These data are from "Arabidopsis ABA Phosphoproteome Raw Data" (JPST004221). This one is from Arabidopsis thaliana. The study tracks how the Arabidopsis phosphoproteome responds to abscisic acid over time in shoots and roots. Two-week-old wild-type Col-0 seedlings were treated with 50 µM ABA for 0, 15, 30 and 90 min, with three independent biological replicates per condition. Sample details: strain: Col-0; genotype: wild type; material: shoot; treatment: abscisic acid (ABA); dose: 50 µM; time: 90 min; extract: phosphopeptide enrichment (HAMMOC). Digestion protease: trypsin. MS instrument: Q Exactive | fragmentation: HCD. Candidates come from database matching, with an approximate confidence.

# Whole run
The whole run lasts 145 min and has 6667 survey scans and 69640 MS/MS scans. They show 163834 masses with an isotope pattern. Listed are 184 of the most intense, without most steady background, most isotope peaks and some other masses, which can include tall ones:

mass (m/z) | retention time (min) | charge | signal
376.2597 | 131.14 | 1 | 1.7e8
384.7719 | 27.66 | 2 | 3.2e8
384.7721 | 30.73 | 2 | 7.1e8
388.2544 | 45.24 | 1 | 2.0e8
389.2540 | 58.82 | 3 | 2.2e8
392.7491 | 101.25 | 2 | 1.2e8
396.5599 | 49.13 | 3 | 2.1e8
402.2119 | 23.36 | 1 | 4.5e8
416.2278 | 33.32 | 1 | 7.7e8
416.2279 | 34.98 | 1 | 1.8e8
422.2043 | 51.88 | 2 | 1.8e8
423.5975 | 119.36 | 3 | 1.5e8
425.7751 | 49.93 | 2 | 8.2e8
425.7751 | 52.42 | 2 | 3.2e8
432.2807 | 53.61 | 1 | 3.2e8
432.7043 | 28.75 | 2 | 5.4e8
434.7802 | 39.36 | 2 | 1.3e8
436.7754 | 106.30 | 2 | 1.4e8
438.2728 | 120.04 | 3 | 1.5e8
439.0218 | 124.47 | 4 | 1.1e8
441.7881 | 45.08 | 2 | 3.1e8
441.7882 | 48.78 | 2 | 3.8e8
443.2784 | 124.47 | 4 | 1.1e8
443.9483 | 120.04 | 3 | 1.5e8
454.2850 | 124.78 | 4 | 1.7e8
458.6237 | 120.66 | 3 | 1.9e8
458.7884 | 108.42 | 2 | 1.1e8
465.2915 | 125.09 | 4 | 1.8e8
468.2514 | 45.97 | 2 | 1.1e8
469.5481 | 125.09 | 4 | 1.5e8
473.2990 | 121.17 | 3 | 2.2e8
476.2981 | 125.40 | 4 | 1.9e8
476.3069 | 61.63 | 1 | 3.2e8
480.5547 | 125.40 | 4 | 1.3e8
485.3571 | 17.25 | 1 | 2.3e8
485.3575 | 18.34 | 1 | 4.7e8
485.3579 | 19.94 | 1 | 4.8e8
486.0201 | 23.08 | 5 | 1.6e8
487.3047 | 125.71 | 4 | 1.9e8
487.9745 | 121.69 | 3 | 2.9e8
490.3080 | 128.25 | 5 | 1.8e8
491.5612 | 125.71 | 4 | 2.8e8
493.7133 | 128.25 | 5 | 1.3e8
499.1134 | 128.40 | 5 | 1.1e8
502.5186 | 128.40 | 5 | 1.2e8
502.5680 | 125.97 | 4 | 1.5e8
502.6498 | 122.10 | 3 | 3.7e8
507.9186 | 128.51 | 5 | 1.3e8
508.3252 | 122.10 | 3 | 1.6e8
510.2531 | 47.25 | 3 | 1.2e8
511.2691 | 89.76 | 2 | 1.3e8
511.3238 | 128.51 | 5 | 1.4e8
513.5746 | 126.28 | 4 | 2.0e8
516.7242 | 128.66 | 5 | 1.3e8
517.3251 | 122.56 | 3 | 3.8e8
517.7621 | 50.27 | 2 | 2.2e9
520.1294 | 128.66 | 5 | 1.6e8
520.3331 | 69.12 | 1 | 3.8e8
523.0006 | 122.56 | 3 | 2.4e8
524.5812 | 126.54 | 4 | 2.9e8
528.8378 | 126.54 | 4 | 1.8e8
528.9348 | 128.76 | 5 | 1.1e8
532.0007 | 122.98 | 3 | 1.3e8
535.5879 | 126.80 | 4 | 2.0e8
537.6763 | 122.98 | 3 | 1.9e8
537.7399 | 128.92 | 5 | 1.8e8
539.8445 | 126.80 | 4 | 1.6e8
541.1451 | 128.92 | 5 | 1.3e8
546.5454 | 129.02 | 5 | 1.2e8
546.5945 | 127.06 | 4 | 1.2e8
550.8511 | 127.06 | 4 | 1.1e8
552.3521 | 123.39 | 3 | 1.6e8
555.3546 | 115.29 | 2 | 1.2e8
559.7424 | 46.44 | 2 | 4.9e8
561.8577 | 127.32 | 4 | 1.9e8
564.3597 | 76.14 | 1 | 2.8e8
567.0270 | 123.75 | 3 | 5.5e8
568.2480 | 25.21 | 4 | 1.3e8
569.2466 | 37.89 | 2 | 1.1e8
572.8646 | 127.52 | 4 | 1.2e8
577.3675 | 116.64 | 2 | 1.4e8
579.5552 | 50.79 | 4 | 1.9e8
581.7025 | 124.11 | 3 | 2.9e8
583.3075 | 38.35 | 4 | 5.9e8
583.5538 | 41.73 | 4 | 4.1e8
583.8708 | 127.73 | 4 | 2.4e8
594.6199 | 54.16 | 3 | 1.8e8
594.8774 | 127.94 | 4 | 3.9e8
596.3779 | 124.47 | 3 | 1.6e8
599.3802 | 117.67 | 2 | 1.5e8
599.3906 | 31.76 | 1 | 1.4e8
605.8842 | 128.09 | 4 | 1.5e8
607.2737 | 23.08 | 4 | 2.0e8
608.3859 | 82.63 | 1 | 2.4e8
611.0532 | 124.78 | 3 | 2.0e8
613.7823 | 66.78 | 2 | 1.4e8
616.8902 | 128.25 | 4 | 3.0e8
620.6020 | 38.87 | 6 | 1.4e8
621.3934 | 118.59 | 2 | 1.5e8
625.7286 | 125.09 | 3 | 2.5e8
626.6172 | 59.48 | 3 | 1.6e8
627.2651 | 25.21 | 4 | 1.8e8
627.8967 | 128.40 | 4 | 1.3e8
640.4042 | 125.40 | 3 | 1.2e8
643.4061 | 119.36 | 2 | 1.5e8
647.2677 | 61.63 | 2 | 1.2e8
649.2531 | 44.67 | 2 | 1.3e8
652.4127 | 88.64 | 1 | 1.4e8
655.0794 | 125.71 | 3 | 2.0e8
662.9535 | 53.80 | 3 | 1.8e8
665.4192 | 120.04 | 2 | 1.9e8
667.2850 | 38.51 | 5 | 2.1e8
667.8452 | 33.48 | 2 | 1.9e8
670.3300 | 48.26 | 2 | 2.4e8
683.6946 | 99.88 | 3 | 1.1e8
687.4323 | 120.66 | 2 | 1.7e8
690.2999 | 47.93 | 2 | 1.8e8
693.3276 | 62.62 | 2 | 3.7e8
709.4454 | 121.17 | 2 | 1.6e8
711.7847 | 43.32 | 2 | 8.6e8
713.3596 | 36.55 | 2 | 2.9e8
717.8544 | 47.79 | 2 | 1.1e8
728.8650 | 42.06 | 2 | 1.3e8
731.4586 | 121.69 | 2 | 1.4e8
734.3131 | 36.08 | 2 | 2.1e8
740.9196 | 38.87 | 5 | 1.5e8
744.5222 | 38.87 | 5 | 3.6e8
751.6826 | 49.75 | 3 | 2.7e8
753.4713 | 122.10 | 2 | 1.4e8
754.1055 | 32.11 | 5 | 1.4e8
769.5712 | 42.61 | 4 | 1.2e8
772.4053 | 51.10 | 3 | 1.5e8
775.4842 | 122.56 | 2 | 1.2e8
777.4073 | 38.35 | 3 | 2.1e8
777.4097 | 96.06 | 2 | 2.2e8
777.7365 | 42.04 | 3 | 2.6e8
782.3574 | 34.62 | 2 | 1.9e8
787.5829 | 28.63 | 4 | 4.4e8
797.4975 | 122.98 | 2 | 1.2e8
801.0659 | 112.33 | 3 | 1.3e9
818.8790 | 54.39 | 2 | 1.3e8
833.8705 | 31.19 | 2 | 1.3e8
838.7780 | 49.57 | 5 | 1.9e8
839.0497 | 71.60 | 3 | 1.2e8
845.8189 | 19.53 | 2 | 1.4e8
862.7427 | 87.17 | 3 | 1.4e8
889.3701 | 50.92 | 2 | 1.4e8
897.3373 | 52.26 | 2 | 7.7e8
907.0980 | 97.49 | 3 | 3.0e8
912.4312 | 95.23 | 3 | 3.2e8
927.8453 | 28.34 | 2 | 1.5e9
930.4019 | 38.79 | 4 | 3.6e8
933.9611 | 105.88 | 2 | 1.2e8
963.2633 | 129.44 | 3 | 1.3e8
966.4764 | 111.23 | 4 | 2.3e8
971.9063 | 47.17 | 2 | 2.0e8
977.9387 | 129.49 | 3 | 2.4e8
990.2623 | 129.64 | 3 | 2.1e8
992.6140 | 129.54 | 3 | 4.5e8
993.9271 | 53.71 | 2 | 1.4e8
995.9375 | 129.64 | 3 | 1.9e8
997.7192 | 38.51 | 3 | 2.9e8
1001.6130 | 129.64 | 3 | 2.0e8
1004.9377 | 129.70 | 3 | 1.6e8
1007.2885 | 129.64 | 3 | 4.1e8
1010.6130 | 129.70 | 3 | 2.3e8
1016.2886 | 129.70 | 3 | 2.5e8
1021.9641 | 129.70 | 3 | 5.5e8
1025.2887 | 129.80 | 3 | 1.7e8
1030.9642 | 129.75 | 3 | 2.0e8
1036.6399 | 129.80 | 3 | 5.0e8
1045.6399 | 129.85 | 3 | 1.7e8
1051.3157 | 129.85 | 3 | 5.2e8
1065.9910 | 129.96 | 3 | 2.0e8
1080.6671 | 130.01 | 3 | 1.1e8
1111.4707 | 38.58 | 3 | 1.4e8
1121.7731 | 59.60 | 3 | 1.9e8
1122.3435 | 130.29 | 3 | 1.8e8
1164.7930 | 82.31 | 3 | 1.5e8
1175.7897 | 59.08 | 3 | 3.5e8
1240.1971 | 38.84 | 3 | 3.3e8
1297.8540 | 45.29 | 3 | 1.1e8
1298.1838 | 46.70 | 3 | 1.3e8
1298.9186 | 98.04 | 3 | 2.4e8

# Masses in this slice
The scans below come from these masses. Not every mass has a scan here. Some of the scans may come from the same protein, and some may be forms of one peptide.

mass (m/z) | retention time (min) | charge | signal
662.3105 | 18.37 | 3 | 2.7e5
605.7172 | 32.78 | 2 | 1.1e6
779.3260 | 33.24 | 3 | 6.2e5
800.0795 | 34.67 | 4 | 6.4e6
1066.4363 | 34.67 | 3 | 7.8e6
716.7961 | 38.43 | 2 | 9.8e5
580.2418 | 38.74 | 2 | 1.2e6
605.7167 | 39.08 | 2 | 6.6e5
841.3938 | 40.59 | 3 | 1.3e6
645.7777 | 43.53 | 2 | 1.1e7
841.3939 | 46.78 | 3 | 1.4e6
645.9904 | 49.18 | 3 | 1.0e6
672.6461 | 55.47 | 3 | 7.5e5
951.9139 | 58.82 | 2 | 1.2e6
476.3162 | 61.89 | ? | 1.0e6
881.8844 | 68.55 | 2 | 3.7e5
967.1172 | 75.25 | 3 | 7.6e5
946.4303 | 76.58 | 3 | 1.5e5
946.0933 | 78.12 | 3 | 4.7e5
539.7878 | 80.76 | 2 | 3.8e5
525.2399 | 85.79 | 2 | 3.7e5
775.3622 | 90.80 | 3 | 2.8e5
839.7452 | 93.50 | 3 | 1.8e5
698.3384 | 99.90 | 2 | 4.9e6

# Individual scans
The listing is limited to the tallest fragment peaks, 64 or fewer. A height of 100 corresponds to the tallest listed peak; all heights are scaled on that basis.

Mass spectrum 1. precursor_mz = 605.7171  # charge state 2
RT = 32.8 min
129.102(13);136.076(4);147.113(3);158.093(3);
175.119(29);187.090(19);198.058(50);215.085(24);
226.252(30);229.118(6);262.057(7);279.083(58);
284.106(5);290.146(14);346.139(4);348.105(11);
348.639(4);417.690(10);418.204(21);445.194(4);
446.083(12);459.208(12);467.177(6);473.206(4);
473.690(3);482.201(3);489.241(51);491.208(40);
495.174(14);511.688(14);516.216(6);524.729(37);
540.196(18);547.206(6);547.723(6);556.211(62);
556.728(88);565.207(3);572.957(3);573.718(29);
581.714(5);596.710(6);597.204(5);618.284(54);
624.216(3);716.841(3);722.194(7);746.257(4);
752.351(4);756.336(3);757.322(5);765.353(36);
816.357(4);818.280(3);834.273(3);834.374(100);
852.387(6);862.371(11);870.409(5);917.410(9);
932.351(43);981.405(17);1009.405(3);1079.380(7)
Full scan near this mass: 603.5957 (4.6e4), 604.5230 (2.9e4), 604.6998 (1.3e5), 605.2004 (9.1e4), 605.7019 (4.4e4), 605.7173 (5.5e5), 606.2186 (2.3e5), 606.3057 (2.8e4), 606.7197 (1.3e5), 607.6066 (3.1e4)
Peak annotations: y7-H3PO4 (834.374); precursor-H3PO4^2 (556.728); b2 (279.083); y5 (618.284); y4 (489.241); y7 (932.351); y8-H3PO4^2 (491.208); y6 (765.353); y1 (175.119); precursor-CH4SO^2 (573.718); b2-CH4SO (215.085); y3 (418.204); y8^2 (540.196); y8-H3PO4 (981.405); y2 (290.146); b4-H3PO4 (495.174); b3 (446.083); b3-H3PO4 (348.105); y7-H3PO4^2 (417.690); b5 (722.194); y8 (1079.380); precursor-H2O^2 (596.710); precursor-NH3^2 (597.204); b5-H3PO4 (624.216); y1-NH3 (158.093)
First choice: MM(+15.99)S(+79.97)FEAQDR - 0.99
From: GYF domain-containing protein (At1g24300, F4I983)

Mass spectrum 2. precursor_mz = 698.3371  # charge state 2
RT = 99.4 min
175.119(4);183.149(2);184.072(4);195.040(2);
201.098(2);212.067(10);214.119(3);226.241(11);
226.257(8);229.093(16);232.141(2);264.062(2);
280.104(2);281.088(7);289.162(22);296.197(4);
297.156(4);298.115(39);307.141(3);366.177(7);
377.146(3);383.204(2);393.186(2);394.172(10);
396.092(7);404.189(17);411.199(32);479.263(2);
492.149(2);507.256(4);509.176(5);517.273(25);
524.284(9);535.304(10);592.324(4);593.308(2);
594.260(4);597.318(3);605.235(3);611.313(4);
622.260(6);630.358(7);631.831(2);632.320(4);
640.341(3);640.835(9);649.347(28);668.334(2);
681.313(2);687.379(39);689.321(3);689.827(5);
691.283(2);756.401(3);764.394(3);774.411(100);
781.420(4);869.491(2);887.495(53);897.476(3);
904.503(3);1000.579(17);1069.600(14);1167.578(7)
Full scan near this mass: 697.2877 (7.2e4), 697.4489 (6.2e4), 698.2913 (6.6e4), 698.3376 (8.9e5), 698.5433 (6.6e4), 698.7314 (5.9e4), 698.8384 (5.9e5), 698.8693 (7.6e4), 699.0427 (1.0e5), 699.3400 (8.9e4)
Peak annotations: y8 (774.411); y9 (887.495); y7 (687.379); b3-H3PO4 (298.115); b4-H3PO4 (411.199); precursor-H3PO4^2 (649.347); y5 (517.273); y3 (289.162); y10 (1000.579); y4 (404.189); b2 (229.093); y11-H3PO4 (1069.600); int. S(+79.97)LL (394.172); b2-NH3 (212.067); y11-H3PO4^2 (535.304); b5-H3PO4 (524.284); y6 (630.358); int. S(+79.97)L (281.088); y11 (1167.578); b3 (396.092); b5 (622.260); b4 (509.176); precursor-NH3^2 (689.827); b6-H3PO4 (611.313); y1 (175.119); b8-H3PO4 (781.420); y12-H3PO4^2 (592.324); b5-NH3 (605.235); y8-H2O (756.401); b6-H2O (691.283); b4-NH3 (492.149); a2 (201.098); b7-H3PO4 (668.334); y9-H2O (869.491); y2 (232.141)
First choice: NNS(+79.97)LLSGIIDGGR - 0.99
From: GYF domain-containing protein (At1g24300, F4I983)

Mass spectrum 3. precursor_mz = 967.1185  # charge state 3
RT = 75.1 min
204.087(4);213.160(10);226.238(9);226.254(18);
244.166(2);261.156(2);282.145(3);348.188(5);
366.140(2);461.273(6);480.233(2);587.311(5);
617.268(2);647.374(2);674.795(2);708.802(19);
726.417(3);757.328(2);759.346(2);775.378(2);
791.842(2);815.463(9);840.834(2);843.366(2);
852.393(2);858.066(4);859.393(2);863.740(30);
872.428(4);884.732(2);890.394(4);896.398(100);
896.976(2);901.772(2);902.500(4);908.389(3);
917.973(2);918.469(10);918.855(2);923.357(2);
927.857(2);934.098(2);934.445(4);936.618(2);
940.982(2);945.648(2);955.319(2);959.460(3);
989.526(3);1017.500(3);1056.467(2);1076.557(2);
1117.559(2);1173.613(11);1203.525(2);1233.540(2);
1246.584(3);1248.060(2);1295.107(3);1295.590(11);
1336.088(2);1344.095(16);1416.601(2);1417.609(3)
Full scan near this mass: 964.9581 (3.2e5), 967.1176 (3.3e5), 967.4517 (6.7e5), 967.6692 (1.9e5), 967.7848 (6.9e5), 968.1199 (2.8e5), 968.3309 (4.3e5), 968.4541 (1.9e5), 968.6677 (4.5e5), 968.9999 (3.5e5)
Peak annotations: y27^3 (896.398); y27^2 (1344.095); y12 (1173.613); b2 (213.160); y8 (815.463); y4 (461.273); y3 (348.188); y12^2 (587.311); y9 (902.500); y26-H3PO4^2 (1246.584); y27-H3PO4^2 (1295.107); int. PPS (282.145); y10 (989.526); y19^2 (908.389); y2 (261.156); y6 (647.374); y24^2 (1203.525); y11 (1076.557); y19-H3PO4^2 (859.393); y28^3 (934.098)
First choice: VLPPSPENHISGGC(+57.02)GGS(+79.97)PSSSPASVLSNK - 0.45 / VLPPSPENHIS(+79.97)GGC(+57.02)GGSPSSSPASVLSNK - 0.40 / VLPPS(+79.97)PENHISGGC(+57.02)GGSPSSSPASVLSNK - 0.05
From: Zinc finger CCCH domain-containing protein 61 (TZF5, Q9FKW2)

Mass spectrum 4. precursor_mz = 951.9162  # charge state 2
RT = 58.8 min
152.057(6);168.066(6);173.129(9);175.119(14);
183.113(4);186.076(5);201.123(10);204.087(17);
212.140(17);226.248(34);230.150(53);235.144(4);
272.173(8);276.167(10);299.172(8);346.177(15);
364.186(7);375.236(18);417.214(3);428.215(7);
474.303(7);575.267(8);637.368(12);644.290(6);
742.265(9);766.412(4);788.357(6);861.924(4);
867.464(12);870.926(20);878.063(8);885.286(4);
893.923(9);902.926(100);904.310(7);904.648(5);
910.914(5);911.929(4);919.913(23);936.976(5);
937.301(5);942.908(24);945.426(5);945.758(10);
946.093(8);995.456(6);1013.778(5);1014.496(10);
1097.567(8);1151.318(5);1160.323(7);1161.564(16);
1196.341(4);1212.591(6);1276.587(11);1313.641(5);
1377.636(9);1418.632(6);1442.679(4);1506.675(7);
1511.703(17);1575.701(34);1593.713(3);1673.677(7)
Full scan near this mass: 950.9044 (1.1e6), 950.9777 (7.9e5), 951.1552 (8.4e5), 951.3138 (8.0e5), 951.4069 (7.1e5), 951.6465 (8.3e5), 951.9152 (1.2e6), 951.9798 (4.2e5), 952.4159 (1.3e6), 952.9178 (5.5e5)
Peak annotations: precursor-H3PO4^2 (902.926); b2 (230.150); y13-H3PO4 (1575.701); precursor-H2O^2 (942.908); precursor-CH4SO^2 (919.913); y3 (375.236); b2-H2O (212.140); y9 (1161.564); y1 (175.119); y5 (637.368); y7 (867.464); y10 (1276.587); int. VT (201.123); y8 (1014.496); y2 (276.167); y11 (1377.636); int. VT-CO (173.129); b6 (742.265); b3-H3PO4 (299.172); y9-CH4SO (1097.567); y13 (1673.677); b4-H3PO4 (428.215); y12 (1506.675); y4 (474.303); b6-H3PO4 (644.290); y13-H3PO4^2 (788.357); y10-CH4SO (1212.591); y11-CH4SO (1313.641); y6 (766.412); y12-CH4SO (1442.679); int. VT-H2O (183.113)
First choice: TKS(+79.97)ETDFM(+15.99)TEYVVTR - 0.99
From: Mitogen-activated protein kinase 4 (MPK4, Q39024) (or a close relative)

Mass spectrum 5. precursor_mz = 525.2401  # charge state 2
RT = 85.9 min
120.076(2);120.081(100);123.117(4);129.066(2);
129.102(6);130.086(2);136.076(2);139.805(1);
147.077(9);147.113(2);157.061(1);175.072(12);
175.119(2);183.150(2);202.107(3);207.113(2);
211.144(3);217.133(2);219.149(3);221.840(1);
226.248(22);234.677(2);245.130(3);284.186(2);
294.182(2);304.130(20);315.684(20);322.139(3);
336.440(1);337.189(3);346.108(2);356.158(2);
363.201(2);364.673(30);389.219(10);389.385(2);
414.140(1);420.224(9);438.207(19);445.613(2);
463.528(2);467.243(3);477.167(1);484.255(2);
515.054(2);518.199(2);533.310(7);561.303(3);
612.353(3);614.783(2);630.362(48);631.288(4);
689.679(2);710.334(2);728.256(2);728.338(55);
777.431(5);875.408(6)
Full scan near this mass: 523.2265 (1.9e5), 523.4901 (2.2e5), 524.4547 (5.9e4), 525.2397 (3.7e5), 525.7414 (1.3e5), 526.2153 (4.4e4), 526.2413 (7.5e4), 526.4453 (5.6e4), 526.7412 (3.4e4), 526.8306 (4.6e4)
Peak annotations: immonium F (120.081); y6 (728.338); y6-H3PO4 (630.362); y6^2 (364.673); y6-H3PO4^2 (315.684); b3-H2O (304.130); y7^2 (438.207); b2 (175.072); y7-H3PO4^2 (389.219); a2 (147.077); y4-H3PO4 (420.224); y5-H3PO4 (533.310); y7 (875.408); y1-H2O (129.102); y7-H3PO4 (777.431); y5 (631.288); b3 (322.139); int. PL (211.144); int. FP (245.130); y2 (294.182); y1 (147.113); int. PL-CO (183.150); int. FP-CO (217.133); y3-H3PO4 (363.201); y4 (518.199); y6-H2O (710.334); y1-NH3 (130.086); y6-NH3^2 (356.158); b2-H2O (157.061)
First choice: SSFPLGS(+79.97)FK - 0.99
From: Protein IQ-DOMAIN 13 (IQD13, Q9M199)

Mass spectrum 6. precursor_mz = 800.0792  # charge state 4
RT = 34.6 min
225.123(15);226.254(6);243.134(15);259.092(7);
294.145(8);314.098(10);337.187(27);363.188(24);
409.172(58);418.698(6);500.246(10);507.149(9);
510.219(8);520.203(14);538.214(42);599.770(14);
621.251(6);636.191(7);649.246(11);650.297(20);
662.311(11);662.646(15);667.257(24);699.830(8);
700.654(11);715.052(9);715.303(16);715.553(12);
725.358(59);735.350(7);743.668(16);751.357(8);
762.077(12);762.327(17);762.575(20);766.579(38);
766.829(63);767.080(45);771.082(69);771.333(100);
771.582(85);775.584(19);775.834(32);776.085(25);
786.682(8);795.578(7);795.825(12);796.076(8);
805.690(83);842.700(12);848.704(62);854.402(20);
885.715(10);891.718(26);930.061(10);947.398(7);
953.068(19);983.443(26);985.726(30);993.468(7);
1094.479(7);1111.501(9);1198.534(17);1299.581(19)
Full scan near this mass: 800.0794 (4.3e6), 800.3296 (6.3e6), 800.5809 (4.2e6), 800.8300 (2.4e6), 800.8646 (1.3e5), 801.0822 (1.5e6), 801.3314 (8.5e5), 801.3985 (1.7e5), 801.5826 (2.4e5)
Peak annotations: y22^3 (805.690); y23^3 (848.704); y6 (725.358); precursor-H3PO4^4 M+1 (775.834); y26^3 (985.726); y8 (983.443); y24^3 (891.718); precursor-H3PO4^4 M+2 (776.085); y3 (363.188); y11^2 (650.297); y7 (854.402); precursor-H3PO4^4 (775.584); y11 (1299.581); y10 (1198.534); y20^3 (743.668); b2 (243.134); y18^3 M+1 (662.646); b2-H2O (225.123); y10^2 (599.770); precursor-NH3^4 (795.825); y19^3 (700.654); y18^3 (662.311); y4 (500.246); y25^3 (930.061); b4-H2O (507.149); y9 (1111.501); precursor-NH3^4 M+1 (796.076); y21^3 (786.682); y12^2 (699.830); y9-NH3 (1094.479); y13^2 (735.350); precursor-H2O^4 (795.578); b5-H2O (636.191); int. EE (259.092); y7-H2O^2 (418.698)
First choice: EIS(+79.97)DEEGEEDGTKNDAVTSQEEPQHSEK - 0.98
From: TPR1 (AXX17_At4g34940, A0A178V2X1)

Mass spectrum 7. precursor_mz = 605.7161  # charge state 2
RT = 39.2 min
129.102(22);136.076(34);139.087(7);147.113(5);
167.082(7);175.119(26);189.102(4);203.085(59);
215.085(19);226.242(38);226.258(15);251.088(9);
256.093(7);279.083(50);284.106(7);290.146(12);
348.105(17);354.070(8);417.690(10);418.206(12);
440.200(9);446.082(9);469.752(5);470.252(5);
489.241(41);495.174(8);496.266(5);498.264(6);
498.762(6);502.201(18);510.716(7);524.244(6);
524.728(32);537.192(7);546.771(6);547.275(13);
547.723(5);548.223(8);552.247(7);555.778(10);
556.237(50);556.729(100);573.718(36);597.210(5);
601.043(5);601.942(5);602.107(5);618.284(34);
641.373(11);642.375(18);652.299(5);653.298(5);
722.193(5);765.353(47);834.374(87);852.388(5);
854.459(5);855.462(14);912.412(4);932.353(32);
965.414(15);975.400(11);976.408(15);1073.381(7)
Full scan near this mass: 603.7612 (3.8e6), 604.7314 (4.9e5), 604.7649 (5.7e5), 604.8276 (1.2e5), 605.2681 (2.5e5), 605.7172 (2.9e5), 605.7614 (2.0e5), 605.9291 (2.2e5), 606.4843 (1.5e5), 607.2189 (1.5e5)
Same precursor as scan 1, but 6 min later. A modification may sit on another residue here, which would move the fragments between the two sites. Recurring here: that scan's b5, y1, y2, y3, y4, y5, y6 and y7.
Peak annotations: precursor-H3PO4^2 (556.729); y7-H3PO4 (834.374); b2 (279.083); y6 (765.353); y4 (489.241); precursor-CH4SO^2 (573.718); y5 (618.284); y7 (932.353); y1 (175.119); b2-CH4SO (215.085); b3-H3PO4 (348.105); y8-H3PO4 (965.414); y3 (418.206); y2 (290.146); y7-H3PO4^2 (417.690); a2 (251.088); b3 (446.082); b4-H3PO4 (495.174); b5 (722.193); precursor-NH3^2 (597.210)
First choice: M(+15.99)MS(+79.97)FEAQDR - 0.95
From: GYF domain-containing protein (At1g24300, F4I983)

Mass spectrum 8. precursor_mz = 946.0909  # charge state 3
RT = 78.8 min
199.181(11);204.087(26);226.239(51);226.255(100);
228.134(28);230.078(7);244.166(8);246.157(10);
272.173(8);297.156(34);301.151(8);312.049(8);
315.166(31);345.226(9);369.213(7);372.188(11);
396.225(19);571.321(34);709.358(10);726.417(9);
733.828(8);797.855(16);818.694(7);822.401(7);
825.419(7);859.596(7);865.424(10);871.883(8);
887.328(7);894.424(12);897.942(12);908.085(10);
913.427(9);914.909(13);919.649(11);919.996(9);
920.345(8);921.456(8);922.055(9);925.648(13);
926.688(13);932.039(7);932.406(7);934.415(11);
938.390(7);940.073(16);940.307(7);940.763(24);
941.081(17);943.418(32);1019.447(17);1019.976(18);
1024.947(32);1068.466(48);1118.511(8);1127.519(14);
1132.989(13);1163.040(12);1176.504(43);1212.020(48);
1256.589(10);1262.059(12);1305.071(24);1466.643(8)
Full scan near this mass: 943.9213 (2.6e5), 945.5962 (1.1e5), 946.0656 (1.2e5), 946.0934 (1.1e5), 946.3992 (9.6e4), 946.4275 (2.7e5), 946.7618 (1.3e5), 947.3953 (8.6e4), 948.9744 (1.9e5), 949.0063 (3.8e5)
Peak annotations: y23^2 (1212.020); y20^2 (1068.466); y22^2 (1176.504); b3-H2O (297.156); y5 (571.321); y19^2 (1024.947); y18^2 (943.418); b3 (315.166); b2 (228.134); y25^2 (1305.071); b4-H2O (396.225); y15^2 (797.855); y22-H3PO4^2 (1127.519); y21^2 (1132.989); y17^2 (914.909); y23-H3PO4^2 (1163.040); y18-H3PO4^2 (894.424); int. NSVA (372.188); b9-NH3 (934.415); y3 (345.226); precursor-H3PO4^3 (913.427); y10 (1118.511); y13 (1466.643); y9-H3PO4 (921.456); int. NSV (301.151); y13^2 (733.828); y8 (932.406); y16-H3PO4^2 (822.401)
First choice: LNSVASESYGSFGAGYQVSHGS(+79.97)PEAVR - 0.95
From: GYF domain-containing protein (At1g24300, F4I983)

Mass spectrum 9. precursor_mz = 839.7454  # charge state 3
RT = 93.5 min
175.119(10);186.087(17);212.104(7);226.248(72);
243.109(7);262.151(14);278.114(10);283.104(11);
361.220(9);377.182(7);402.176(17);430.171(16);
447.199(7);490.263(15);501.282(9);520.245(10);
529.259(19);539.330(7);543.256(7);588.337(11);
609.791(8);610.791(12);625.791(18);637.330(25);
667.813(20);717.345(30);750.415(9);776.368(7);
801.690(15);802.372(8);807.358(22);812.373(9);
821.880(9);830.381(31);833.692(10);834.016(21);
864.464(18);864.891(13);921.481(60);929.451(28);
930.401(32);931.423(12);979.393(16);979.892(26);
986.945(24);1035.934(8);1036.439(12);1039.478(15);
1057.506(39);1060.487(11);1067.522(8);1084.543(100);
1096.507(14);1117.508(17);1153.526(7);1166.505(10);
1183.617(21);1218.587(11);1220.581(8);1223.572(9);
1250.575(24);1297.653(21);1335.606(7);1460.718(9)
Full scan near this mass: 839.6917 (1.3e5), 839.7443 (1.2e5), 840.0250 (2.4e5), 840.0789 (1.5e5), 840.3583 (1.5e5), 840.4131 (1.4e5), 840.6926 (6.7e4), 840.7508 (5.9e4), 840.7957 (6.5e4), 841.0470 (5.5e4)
Peak annotations: y9 (1084.543); y8 (921.481); b11 (1057.506); b9 (830.381); b14^2 (717.345); b10 (929.451); y5 (637.330); y10 (1183.617); y11 (1297.653); b13^2 (667.813); b11^2 (529.259); y7 (864.464); y4 (490.263); y2 (262.151); b12^2 (610.791); int. YN (278.114); y1 (175.119); y12 (1460.718); y6 (750.415); y3 (361.220); b9-H2O (812.373); b12 (1220.581); y9-NH3 (1067.522); int. YNV (377.182)
First choice: GVATHGGSYVQYNVYGNLFEVSR - 0.99
From: Mitogen-activated protein kinase 4 (MPK4, Q39024)

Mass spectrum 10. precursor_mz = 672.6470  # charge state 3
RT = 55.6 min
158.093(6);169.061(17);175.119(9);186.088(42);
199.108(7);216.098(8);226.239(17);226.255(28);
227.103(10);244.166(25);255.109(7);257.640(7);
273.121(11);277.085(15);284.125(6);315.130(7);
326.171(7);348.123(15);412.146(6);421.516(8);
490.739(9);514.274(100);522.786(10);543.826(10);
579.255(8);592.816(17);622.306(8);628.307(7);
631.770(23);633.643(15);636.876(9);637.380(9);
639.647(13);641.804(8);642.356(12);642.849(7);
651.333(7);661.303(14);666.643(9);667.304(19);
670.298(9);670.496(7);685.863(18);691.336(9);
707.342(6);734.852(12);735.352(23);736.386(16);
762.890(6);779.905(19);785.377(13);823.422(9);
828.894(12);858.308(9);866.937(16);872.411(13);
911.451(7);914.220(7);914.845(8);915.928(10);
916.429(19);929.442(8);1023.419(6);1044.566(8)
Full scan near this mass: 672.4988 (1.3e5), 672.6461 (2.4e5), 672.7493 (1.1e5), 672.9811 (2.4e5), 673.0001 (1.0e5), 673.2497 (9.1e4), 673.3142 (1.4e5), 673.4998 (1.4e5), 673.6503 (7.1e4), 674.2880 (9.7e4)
Peak annotations: y9-NH3^2 (514.274); b2 (186.088); y2 (244.166); y6 (735.352); y15-H3PO4^2 (779.905); y17^2 M+1 (916.429); y13-H3PO4^2 (685.863); y11-H3PO4^2 (592.816); b2-NH3 (169.061); y17-H3PO4^2 (866.937); y14-H3PO4^2 (736.386); y14^2 (785.377); y16^2 (872.411); y13^2 (734.852); y15^2 (828.894); b3 (273.121); y9^2 (522.786); y17^2 (915.928); y12^2 (691.336); y6-H3PO4 (637.380); precursor-H2O^3 (666.643); y16-H3PO4^2 (823.422); y9 (1044.566); y11^2 (641.804); y5 (579.255); b3-H2O (255.109); a2 (158.093)
First choice: ANSSSTSVAS(+79.97)PLVRPAS(+79.97)PK - 0.99
From: Protein IQ-DOMAIN 13 (IQD13, Q9M199)

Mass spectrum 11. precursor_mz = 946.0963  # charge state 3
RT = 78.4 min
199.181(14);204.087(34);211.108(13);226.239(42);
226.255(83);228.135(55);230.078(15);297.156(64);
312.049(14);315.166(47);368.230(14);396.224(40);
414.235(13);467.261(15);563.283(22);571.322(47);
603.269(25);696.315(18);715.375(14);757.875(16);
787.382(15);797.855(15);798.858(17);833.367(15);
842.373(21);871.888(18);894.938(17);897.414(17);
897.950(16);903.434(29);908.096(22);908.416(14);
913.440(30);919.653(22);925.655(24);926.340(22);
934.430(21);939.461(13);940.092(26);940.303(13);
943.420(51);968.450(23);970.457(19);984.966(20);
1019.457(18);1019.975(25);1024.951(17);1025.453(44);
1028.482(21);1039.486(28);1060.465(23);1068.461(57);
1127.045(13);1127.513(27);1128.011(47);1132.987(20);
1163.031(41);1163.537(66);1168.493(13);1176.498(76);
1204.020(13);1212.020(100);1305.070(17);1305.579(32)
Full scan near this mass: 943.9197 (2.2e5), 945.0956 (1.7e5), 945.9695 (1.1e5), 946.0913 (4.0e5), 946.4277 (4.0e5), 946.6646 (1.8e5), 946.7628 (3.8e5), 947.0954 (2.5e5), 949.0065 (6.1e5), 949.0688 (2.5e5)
Peak annotations: y23^2 (1212.020); y22^2 (1176.498); b3-H2O (297.156); y20^2 (1068.461); b2 (228.135); y18^2 (943.420); b3 (315.166); y5 (571.322); b4-H2O (396.224); y25^2 M+1 (1305.579); precursor-H3PO4^3 (913.440); precursor-H2O^3 (940.092); y21^2 (1132.987); y12-H2O^2 (696.315); y19^2 (1024.951); y25^2 (1305.070); y15^2 (797.855); b5-H2O (467.261); y7 (715.375); b2-NH3 (211.108); y9 (939.461); b4 (414.235)
First choice: LNSVASESYGSFGAGY(+79.97)QVSHGSPEAVR - 0.20 / LNSVASESYGSFGAGYQVS(+79.97)HGSPEAVR - 0.20 / LNSVASESYGS(+79.97)FGAGYQVSHGSPEAVR - 0.20 / LNSVASES(+79.97)YGSFGAGYQVSHGSPEAVR - 0.20
From: GYF domain-containing protein (At1g24300, F4I983)

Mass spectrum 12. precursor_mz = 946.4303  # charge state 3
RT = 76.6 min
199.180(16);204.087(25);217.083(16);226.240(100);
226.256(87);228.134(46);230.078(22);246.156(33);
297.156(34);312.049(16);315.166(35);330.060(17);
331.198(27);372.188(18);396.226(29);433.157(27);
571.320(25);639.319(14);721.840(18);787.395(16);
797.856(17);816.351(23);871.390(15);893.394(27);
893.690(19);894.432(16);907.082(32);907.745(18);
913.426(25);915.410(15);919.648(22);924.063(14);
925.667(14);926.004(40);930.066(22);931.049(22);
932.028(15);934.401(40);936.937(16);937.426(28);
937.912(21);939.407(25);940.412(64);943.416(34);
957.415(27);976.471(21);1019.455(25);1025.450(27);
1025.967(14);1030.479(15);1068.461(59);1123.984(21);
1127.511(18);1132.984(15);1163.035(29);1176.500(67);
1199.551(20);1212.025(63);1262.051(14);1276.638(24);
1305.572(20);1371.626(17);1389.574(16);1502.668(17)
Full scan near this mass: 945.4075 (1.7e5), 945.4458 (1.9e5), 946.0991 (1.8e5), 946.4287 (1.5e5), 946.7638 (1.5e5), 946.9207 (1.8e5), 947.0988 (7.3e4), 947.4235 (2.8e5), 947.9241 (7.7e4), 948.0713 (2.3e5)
Peak annotations: y22^2 (1176.500); precursor-NH3^3 (940.412); y23^2 (1212.025); y20^2 (1068.461); b2 (228.134); b3 (315.166); b3-H2O (297.156); y18^2 (943.416); b4-H2O (396.226); y23-H3PO4^2 (1163.035); y5 (571.320); precursor-H3PO4^3 (913.426); y21-H2O^2 (1123.984); y22-H3PO4^2 (1127.511); int. NSVA (372.188); y15^2 (797.856); y18-H3PO4^2 (894.432); y16^2 (871.390); y21^2 (1132.984)
First choice: LNSVASESYGSFGAGYQVS(+79.97)HGSPEAVR with an M+1 precursor - 0.45 / LNSVASESYGSFGAGYQVSHGS(+79.97)PEAVR with an M+1 precursor - 0.40
From: GYF domain-containing protein (At1g24300, F4I983)

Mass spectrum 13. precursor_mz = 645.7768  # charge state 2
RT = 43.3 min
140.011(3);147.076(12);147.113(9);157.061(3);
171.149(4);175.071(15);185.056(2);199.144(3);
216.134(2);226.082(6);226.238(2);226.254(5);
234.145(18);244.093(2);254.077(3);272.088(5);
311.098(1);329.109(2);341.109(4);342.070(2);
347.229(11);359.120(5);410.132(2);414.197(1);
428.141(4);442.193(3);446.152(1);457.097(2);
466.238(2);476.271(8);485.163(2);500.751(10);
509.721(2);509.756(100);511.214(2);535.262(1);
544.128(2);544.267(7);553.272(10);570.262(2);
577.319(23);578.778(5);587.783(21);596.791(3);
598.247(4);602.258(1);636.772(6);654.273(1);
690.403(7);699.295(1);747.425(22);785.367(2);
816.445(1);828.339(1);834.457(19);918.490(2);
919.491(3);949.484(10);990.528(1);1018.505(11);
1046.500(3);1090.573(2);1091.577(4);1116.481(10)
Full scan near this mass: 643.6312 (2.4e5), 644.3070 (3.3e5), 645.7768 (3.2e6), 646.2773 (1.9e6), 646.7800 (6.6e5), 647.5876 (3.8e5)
Peak annotations: y10-H3PO4^2 (509.756); y5 (577.319); y7 (747.425); y8 (834.457); y2 (234.145); b2 (175.071); a2 (147.076); y3 (347.229); y10-H3PO4 (1018.505); y9 (949.484); y10 (1116.481); y11-H3PO4^2 (553.272); y1 (147.113); y4 (476.271); y6 (690.403); precursor-H2O^2 (636.772); b4-H3PO4 (359.120); precursor-H3PO4^2 (596.791); b2-H2O (157.061); y2-H2O (216.134); b5 (544.128); b4 (457.097); b3 (342.070); y9-H2O^2 (466.238); b3-H3PO4 (244.093); y11^2 (602.258); b5-H3PO4 (446.152); y8-H2O (816.445)
First choice: SSS(+79.97)DSGLTELSK - 0.99
From: Probable xyloglucan glycosyltransferase 6 (CSLC6, Q9SRT3)

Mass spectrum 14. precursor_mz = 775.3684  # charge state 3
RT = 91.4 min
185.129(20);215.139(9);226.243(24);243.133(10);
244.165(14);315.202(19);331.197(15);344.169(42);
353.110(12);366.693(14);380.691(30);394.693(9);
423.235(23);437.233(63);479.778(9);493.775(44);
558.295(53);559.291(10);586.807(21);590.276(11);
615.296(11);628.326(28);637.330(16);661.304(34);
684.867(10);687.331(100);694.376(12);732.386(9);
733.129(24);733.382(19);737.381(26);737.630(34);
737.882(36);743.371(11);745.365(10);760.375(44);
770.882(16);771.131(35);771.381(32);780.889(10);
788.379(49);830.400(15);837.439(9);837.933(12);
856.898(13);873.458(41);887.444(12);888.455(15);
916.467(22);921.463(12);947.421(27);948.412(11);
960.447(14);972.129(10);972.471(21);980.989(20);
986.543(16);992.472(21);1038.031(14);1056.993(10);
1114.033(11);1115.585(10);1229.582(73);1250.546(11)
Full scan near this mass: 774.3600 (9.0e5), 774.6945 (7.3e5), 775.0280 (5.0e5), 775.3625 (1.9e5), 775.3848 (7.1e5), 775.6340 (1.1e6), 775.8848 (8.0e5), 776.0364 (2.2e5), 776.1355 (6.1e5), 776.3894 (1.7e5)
Peak annotations: none made
First choice: unknown

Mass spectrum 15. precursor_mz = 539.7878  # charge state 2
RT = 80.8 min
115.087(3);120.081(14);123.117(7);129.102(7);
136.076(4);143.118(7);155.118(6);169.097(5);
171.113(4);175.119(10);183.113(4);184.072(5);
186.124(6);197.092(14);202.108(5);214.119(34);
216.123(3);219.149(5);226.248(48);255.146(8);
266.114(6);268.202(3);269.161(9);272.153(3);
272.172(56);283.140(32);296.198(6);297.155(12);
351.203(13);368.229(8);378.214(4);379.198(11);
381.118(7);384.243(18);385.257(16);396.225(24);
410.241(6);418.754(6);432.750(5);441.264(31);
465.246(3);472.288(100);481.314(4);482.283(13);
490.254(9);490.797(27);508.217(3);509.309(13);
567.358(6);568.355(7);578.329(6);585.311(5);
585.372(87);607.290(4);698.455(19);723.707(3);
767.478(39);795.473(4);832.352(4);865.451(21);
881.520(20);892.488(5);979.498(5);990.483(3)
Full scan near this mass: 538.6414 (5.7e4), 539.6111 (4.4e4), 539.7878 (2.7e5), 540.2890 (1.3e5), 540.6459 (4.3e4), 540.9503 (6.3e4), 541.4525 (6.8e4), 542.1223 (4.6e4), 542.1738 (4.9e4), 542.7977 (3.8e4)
Peak annotations: y4 (472.288); y5 (585.372); y2 (272.172); y7-H3PO4 (767.478); b2 (214.119); b3-H3PO4 (283.140); y8-H3PO4^2 (441.264); precursor-H3PO4^2 (490.797); b4-H3PO4 (396.225); y7 (865.451); y8-H3PO4 (881.520); y6 (698.455); y7-H3PO4^2 (384.243); y3 (385.257); b2-NH3 (197.092); b5-H3PO4 (509.309); y1 (175.119); y8^2 (490.254); y3-NH3 (368.229); y2-NH3 (255.146); b3 (381.118); y5-H2O (567.358); a2 (186.124); y8 (979.498); b5 (607.290); int. NS(+79.97)LL (508.217)
First choice: VNS(+79.97)LLSIPR - 0.99
From: Probable protein phosphatase 2C 18 (At1g79630, Q8RXZ4) (or a close relative)

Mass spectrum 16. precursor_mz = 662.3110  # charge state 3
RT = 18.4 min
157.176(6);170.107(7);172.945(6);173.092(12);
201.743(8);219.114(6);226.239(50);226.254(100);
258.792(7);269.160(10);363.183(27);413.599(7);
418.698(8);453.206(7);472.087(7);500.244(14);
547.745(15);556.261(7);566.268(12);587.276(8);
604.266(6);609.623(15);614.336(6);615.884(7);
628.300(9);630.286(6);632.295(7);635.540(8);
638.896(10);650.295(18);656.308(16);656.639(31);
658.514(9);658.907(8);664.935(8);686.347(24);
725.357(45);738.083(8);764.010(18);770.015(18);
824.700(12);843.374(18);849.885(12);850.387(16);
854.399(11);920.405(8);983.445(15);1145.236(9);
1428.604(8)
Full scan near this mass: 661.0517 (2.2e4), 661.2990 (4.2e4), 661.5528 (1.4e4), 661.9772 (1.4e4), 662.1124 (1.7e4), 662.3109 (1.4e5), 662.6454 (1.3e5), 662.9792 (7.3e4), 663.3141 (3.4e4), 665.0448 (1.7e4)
Compared with scan 6, the neutral mass is about 1212.38 Da lighter. Shared peaks include scan 6's y3, y4, y6, y7, y8 and y11^2.
Peak annotations: y6 (725.357); precursor-NH3^3 (656.639); y3 (363.183); b7 (686.347); y11^2 (650.295); y15^2 M+1 (850.387); precursor-H2O^3 (656.308); y16^3 (609.623); y9-NH3^2 (547.745); y8 (983.445); y4 (500.244); b11^2 (566.268); y15^2 (849.885); y3-H2O^2 (173.092); y7 (854.399); b3-H2O (269.160); y5 (628.300); b6 (587.276); y7-H2O^2 (418.698); y9^2 (556.261)
First choice: GTKNDAVTSQEEPQHSEK - 0.99
From: TPR1 (AXX17_At4g34940, A0A178V2X1)

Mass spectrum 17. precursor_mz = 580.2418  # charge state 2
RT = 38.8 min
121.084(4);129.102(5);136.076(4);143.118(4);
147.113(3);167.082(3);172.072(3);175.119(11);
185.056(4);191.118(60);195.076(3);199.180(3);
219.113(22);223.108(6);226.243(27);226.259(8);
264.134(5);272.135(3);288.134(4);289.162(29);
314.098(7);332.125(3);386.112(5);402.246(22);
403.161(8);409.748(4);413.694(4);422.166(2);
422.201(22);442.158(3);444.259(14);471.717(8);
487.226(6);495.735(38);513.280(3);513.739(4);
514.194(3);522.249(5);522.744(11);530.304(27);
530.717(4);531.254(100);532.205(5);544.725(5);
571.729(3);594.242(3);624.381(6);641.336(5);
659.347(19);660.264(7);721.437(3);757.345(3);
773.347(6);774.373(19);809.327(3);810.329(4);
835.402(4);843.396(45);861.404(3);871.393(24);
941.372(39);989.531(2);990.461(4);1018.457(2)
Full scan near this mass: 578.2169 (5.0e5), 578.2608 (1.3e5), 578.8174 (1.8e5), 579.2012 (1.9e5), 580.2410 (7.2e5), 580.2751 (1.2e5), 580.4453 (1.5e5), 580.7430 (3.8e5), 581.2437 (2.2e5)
Peak annotations: precursor-H3PO4^2 (531.254); a2 (191.118); y7-H3PO4 (843.396); y7 (941.372); y8-H3PO4^2 (495.735); y2 (289.162); y4 (530.304); y7-H3PO4^2 (422.201); b2 (219.113); y3 (402.246); y5 (659.347); y6 (774.373); y1 (175.119); b4-H3PO4 (403.161); b6-H3PO4 (660.264); b7-H3PO4 (773.347); y8^2 (544.725); y5-H2O (641.336); b3 (386.112); b5-H3PO4 (532.205); b3-H3PO4 (288.134); y8-H3PO4 (990.461); y4-NH3 (513.280); y6-NH3 (757.345); precursor-NH3^2 (571.729); y2-NH3 (272.135)
First choice: AFS(+79.97)DEQINR - 0.99
From: GYF domain-containing protein (At1g24300, F4I983)

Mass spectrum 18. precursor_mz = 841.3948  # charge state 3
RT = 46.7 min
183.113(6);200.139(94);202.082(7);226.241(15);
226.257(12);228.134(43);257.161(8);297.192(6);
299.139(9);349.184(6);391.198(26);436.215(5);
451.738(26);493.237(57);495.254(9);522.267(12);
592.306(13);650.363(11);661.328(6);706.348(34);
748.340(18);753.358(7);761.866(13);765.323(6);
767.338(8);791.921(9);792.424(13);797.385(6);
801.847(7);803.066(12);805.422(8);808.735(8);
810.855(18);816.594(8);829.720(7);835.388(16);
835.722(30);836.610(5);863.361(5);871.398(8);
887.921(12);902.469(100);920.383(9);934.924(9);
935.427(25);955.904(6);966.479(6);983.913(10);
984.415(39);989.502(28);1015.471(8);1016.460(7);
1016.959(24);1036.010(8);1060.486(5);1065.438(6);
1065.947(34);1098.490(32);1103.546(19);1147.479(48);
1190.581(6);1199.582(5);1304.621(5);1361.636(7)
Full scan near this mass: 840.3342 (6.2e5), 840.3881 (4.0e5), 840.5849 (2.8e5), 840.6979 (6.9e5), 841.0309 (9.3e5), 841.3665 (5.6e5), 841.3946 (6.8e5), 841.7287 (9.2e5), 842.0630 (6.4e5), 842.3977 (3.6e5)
Peak annotations: y9 (902.469); int. AK (200.139); y5 (493.237); int. GGI (228.134); y7 (706.348); precursor-NH3^3 (835.722); y10 (989.502); y9^2 (451.738); y11 (1103.546); b8 (748.340); b18^2 (810.855); precursor-H2O^3 (835.388); y6 (592.306); b18-H3PO4^2 (761.866); y19^2 (887.921); b7-H3PO4 (522.267); b8-H3PO4 (650.363); y10^2 (495.254); b22^2 (1015.471); y22^2 (1036.010); precursor-H3PO4^3 (808.735); y8 (805.422); b17^2 (767.338); b18-H2O^2 (801.847); y15 (1361.636); int. SN (202.082); y3 (349.184); int. PAK (297.192); b22-H3PO4^2 (966.479); b16-H3PO4^2 (661.328); y12 (1190.581); y4 (436.215); y14 (1304.621); b11 (1060.486)
First choice: GGGIS(+79.97)PAKPTNTGGGSNSPVNVGSSSR - 0.99
From: TPR repeat-containing thioredoxin TTL1 (TTL1, Q9MAH1)

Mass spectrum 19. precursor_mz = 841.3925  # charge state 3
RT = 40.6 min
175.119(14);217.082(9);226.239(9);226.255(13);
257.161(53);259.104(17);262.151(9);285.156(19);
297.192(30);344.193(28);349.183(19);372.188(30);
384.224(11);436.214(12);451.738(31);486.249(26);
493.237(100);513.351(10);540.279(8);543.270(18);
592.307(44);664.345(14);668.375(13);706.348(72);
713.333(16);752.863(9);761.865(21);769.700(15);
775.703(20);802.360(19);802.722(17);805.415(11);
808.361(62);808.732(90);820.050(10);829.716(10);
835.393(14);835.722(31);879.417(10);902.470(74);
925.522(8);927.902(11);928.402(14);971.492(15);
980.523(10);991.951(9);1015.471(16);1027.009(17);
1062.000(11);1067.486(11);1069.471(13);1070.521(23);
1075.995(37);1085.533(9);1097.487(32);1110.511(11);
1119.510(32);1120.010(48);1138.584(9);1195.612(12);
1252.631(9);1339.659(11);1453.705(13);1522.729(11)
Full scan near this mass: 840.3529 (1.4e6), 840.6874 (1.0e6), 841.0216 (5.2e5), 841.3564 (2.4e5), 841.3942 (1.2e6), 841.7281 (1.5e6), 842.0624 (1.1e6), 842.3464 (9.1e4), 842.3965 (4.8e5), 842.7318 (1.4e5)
Same precursor as scan 18, but 6 min earlier. A modification may sit on another residue here, which would move the fragments between the two sites. The peaks in common include that scan's y3, y4, y5, y6, y7, y8, y9 and y9^2.
Peak annotations: y5 (493.237); precursor-H3PO4^3 (808.732); y9 (902.470); y7 (706.348); a4 (257.161); y23^2 M+1 (1120.010); y6 (592.307); y22^2 (1075.995); y23^2 (1119.510); y9^2 (451.738); precursor-NH3^3 (835.722); b5 (372.188); int. PAK (297.192); a5 (344.193); y10-H3PO4^2 (486.249); y23-H3PO4^2 (1070.521); b18-H3PO4^2 (761.865); y3 (349.183); b4 (285.156); y11-H3PO4^2 (543.270); y22-H3PO4^2 (1027.009); int. GSN (259.104); b22^2 (1015.471); y10-H3PO4 (971.492); y19^2 M+1 (928.402); y1 (175.119); precursor-H2O^3 (835.393); y10 (1069.471); b8 (668.375); b17 (1453.705); y4 (436.214); b14 (1195.612); y22-NH3^2 (1067.486); y23-H2O^2 (1110.511); y8 (805.415); int. SPAK (384.224); y19^2 (927.902); b16 (1339.659); b18-H3PO4 (1522.729); b11 (980.523); b13 (1138.584); y11-H3PO4 (1085.533); b15 (1252.631); y20^2 (991.951); y2 (262.151); b7 (540.279)
First choice: GGGISPAKPTNTGGGSNS(+79.97)PVNVGSSSR - 0.99
From: TPR repeat-containing thioredoxin TTL1 (TTL1, Q9MAH1)

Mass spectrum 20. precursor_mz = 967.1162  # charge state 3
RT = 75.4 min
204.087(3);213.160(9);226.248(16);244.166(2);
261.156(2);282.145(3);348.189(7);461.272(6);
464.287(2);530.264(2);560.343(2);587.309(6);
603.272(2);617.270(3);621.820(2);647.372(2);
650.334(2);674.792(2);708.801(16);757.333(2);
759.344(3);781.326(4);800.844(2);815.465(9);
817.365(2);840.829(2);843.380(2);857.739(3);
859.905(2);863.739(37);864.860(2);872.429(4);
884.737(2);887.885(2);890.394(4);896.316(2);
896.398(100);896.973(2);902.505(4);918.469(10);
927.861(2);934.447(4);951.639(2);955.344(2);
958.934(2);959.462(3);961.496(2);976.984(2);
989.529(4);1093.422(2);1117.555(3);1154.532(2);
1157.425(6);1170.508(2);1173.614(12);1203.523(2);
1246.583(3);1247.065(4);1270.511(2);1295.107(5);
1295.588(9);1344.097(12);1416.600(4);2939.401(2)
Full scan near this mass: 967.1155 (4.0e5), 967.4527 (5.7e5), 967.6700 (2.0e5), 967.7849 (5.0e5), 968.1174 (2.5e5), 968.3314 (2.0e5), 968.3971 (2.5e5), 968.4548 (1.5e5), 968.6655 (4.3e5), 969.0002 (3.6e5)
Peak annotations: y27^3 (896.398); y12 (1173.614); y27^2 (1344.097); b2 (213.160); y8 (815.465); y3 (348.189); y4 (461.272); y12^2 (587.309); y27-H3PO4^2 (1295.107); y9 (902.505); precursor-H3PO4^3 (934.447); y10 (989.529); y26-H3PO4^2 (1246.583); int. PPS (282.145); y24^2 (1203.523); y24-H3PO4^2 (1154.532); y2 (261.156); b24^2 (1170.508); y5 (560.343); y14-H3PO4^2 (650.334); y13-H3PO4^2 (621.820); y11-NH3^2 (530.264); y18^2 (864.860); y6 (647.372)
First choice: VLPPSPENHISGGC(+57.02)GGS(+79.97)PSSSPASVLSNK - 0.98
From: Zinc finger CCCH domain-containing protein 61 (TZF5, Q9FKW2)

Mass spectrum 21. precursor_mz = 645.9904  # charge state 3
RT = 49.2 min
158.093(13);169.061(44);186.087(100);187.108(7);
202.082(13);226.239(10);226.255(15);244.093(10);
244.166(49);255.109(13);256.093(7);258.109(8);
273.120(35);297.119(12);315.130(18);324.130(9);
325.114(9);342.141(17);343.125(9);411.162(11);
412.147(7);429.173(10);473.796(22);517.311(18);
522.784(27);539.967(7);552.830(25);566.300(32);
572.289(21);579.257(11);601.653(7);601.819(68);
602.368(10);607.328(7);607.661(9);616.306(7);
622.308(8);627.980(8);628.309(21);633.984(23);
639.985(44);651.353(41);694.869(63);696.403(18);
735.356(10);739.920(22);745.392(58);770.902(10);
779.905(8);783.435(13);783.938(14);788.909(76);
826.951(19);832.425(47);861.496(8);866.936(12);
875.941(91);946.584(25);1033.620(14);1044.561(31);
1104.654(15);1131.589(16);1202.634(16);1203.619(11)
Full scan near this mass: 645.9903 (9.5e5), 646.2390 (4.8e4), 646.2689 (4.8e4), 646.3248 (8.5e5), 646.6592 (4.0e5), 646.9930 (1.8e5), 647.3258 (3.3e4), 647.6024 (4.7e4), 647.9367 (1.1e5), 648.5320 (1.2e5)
Compared with scan 10, this peptide measures about 79.97 Da lighter. Shared peaks include that scan's b2, b3, y2, y5, y6, y9 and y9^2. Shifted by that mass, divided by the ion's charge: that scan's y11^2 to 601.819, y12^2 to 651.353, y13^2 to 694.869, y14^2 to 745.392, y15^2 to 788.909.
Peak annotations: b2 (186.087); y17^2 (875.941); y15^2 (788.909); y11^2 (601.819); y13^2 (694.869); y14^2 (745.392); y2 (244.166); y16^2 (832.425); b2-NH3 (169.061); precursor-H2O^3 (639.985); y12^2 (651.353); b3 (273.120); y10^2 (566.300); y9 (1044.561); y9^2 (522.784); y9-H3PO4 (946.584); y11-H3PO4^2 (552.830); y9-H3PO4^2 (473.796); y15-H3PO4^2 (739.920); y17-H3PO4^2 (826.951); y14-H3PO4^2 (696.403); y10-H3PO4^2 (517.311); b4-H2O (342.141); y11 (1202.634); y10 (1131.589); y11-H3PO4 (1104.654); y10-H3PO4 (1033.620); y16-H3PO4^2 M+1 (783.938); y16-H3PO4^2 (783.435); b3-H2O (255.109); a2 (158.093); int. NS (202.082); y17-H2O^2 (866.936); y3 (411.162); y5 (579.257); y12-H3PO4^2 (602.368); y6 (735.356); b5-H2O (429.173); b4-NH3 (343.125); y15-H2O^2 (779.905); y18^3 (622.308); int. SV (187.108); b3-NH3 (256.093)
First choice: ANSSSTSVASPLVRPAS(+79.97)PK - 0.99
From: Protein IQ-DOMAIN 13 (IQD13, Q9M199)

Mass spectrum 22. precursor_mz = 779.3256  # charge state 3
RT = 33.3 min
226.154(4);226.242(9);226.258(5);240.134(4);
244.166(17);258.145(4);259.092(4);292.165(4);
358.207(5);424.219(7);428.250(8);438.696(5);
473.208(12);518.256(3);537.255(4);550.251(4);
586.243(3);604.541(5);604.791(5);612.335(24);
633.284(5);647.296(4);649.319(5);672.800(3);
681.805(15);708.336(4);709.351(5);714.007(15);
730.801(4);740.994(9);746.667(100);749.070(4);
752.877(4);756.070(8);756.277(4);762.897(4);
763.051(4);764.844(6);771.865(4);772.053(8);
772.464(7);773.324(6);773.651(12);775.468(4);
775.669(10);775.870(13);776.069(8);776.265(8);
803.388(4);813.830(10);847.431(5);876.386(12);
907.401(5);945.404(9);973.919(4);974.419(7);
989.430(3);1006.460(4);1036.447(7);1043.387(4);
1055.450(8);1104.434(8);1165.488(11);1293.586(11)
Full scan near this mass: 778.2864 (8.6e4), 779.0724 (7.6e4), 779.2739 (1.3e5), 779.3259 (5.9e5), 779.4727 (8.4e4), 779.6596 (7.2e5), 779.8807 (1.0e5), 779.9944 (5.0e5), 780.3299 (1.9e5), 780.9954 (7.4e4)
Peak annotations: precursor-H3PO4^3 (746.667); y6 (612.335); y2 (244.166); b11-H3PO4^2 (681.805); precursor-NH3^3 (773.651); y9-H3PO4^2 (473.208); y8 (876.386); b10 (1293.586); b9 (1165.488); b13-H3PO4^2 (813.830); y9-H3PO4 (945.404); y18-H3PO4^2 (1055.450); y4 (428.250); y18^2 (1104.434); b8 (1036.447); y17-H3PO4^2 M+1 (974.419); precursor-H2O^3 (773.324); b5 (649.319); y8^2 (438.696); b7 (907.401); b10^2 (647.296); y2-H2O (226.154); y9 (1043.387); y17-H3PO4^2 (973.919); b2 (292.165); y10-H3PO4^2 (537.255); b11^2 (730.801); b4 (550.251); y5^2 (258.145); int. EE (259.092); y10^2 (586.243)
First choice: KYEEVEEEEKS(+79.97)PS(+79.97)PSPSPK - 0.99
From: UBP1-associated proteins 1B (UBA1B, Q9SHZ5)

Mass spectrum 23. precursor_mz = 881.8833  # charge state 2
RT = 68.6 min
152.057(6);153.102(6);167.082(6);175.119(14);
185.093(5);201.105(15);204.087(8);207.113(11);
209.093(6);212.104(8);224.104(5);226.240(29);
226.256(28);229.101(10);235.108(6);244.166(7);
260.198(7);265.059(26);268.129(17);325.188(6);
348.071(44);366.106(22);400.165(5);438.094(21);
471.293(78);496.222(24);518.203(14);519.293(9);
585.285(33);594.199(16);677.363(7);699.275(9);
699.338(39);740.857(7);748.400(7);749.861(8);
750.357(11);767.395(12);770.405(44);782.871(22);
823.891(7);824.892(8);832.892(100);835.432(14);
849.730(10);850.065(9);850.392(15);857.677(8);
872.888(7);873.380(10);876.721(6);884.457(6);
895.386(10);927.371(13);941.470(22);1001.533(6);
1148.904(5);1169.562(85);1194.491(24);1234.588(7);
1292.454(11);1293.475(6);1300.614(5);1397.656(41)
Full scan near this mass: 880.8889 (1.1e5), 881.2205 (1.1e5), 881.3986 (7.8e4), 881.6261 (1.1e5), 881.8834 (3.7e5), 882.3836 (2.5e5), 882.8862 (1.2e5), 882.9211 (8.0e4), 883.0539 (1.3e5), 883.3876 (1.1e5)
Peak annotations: precursor-H3PO4^2 (832.892); y11 (1169.562); y4 (471.293); y7 (770.405); y13 (1397.656); y13^2 (699.338); y11^2 (585.285); b2 (265.059); b5-H3PO4 (496.222); b12-H3PO4 (1194.491); b3 (366.106); y9 (941.470); b3-H3PO4 (268.129); b5 (594.199); int. PM-CO (201.105); y14^2 M+1 (750.357); int. PM (229.101); b9-H3PO4 (895.386); y14^2 (749.861); int. NP (212.104); y14-H2O^2 (740.857); y2 (260.198); b2-H3PO4 (167.082); int. PNL (325.188); int. PMGN (400.165); y12 (1300.614); int. PS (185.093)
First choice: S(+79.97)PTPMPMGNPSDPNLK - 0.98
From: GYF domain-containing protein (At1g24300, F4I983)

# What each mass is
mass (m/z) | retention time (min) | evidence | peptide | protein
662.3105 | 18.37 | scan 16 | GTKNDAVTSQEEPQHSEK | TPR1 (A0A178V2X1)
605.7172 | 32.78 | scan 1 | MM(+15.99)S(+79.97)FEAQDR | GYF domain-containing protein (F4I983)
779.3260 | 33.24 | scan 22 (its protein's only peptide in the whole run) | KYEEVEEEEKS(+79.97)PS(+79.97)PSPSPK | UBA1B (rests on one peptide)
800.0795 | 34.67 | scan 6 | EIS(+79.97)DEEGEEDGTKNDAVTSQEEPQHSEK | TPR1 (A0A178V2X1)
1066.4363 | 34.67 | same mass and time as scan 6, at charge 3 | EIS(+79.97)DEEGEEDGTKNDAVTSQEEPQHSEK | TPR1 (A0A178V2X1)
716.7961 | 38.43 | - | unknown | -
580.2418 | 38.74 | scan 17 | AFS(+79.97)DEQINR | GYF domain-containing protein (F4I983)
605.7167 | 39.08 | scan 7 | M(+15.99)MS(+79.97)FEAQDR | GYF domain-containing protein (F4I983)
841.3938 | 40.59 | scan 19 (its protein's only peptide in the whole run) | GGGISPAKPTNTGGGSNS(+79.97)PVNVGSSSR | TTL1 (rests on one peptide)
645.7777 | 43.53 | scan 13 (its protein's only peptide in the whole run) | SSS(+79.97)DSGLTELSK | CSLC6 (rests on one peptide)
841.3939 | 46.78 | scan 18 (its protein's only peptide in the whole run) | GGGIS(+79.97)PAKPTNTGGGSNSPVNVGSSSR | TTL1 (rests on one peptide)
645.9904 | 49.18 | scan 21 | ANSSSTSVASPLVRPAS(+79.97)PK | IQD13
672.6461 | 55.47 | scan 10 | ANSSSTSVAS(+79.97)PLVRPAS(+79.97)PK | IQD13
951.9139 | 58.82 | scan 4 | TKS(+79.97)ETDFM(+15.99)TEYVVTR | MPK4 (or a close relative)
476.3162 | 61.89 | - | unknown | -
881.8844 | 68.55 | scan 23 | S(+79.97)PTPMPMGNPSDPNLK | GYF domain-containing protein (F4I983)
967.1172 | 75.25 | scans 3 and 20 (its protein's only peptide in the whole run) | VLPPSPENHISGGC(+57.02)GGS(+79.97)PSSSPASVLSNK | TZF5 (rests on one peptide)
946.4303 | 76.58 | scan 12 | LNSVASESYGSFGAGYQVS(+79.97)HGSPEAVR with an M+1 precursor (site uncertain) | GYF domain-containing protein (F4I983)
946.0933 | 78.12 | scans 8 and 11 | LNSVASESYGSFGAGYQVSHGS(+79.97)PEAVR | GYF domain-containing protein (F4I983)
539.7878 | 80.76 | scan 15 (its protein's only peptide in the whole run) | VNS(+79.97)LLSIPR | At1g79630 (or a close relative) (rests on one peptide)
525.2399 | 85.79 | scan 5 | SSFPLGS(+79.97)FK | IQD13
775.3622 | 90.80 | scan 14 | unknown | -
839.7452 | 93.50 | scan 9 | GVATHGGSYVQYNVYGNLFEVSR | MPK4
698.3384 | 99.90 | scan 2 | NNS(+79.97)LLSGIIDGGR | GYF domain-containing protein (F4I983)

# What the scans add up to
- Scans 1, 2, 7, 8, 11, 12, 17 and 23: 5 peptides of GYF domain-containing protein (At1g24300, F4I983). These scans cover residues 50-65, 405-431, 1237-1245, 1259-1271 and 1309-1317 of its 1495 residues.
- Scans 4 and 9: 2 peptides of Mitogen-activated protein kinase 4 (MPK4, Q39024). These scans cover residues 18-40 and 193-207 of its 376 residues. 1 of the peptides could also come from a close relative.
- Scans 5, 10 and 21: 2 peptides of Protein IQ-DOMAIN 13 (IQD13, Q9M199). These scans cover residues 91-109 and 449-457 of its 517 residues.
- Scans 6 and 16: 2 peptides of TPR1 (AXX17_At4g34940, A0A178V2X1). These scans cover residues 50-77 of its 277 residues.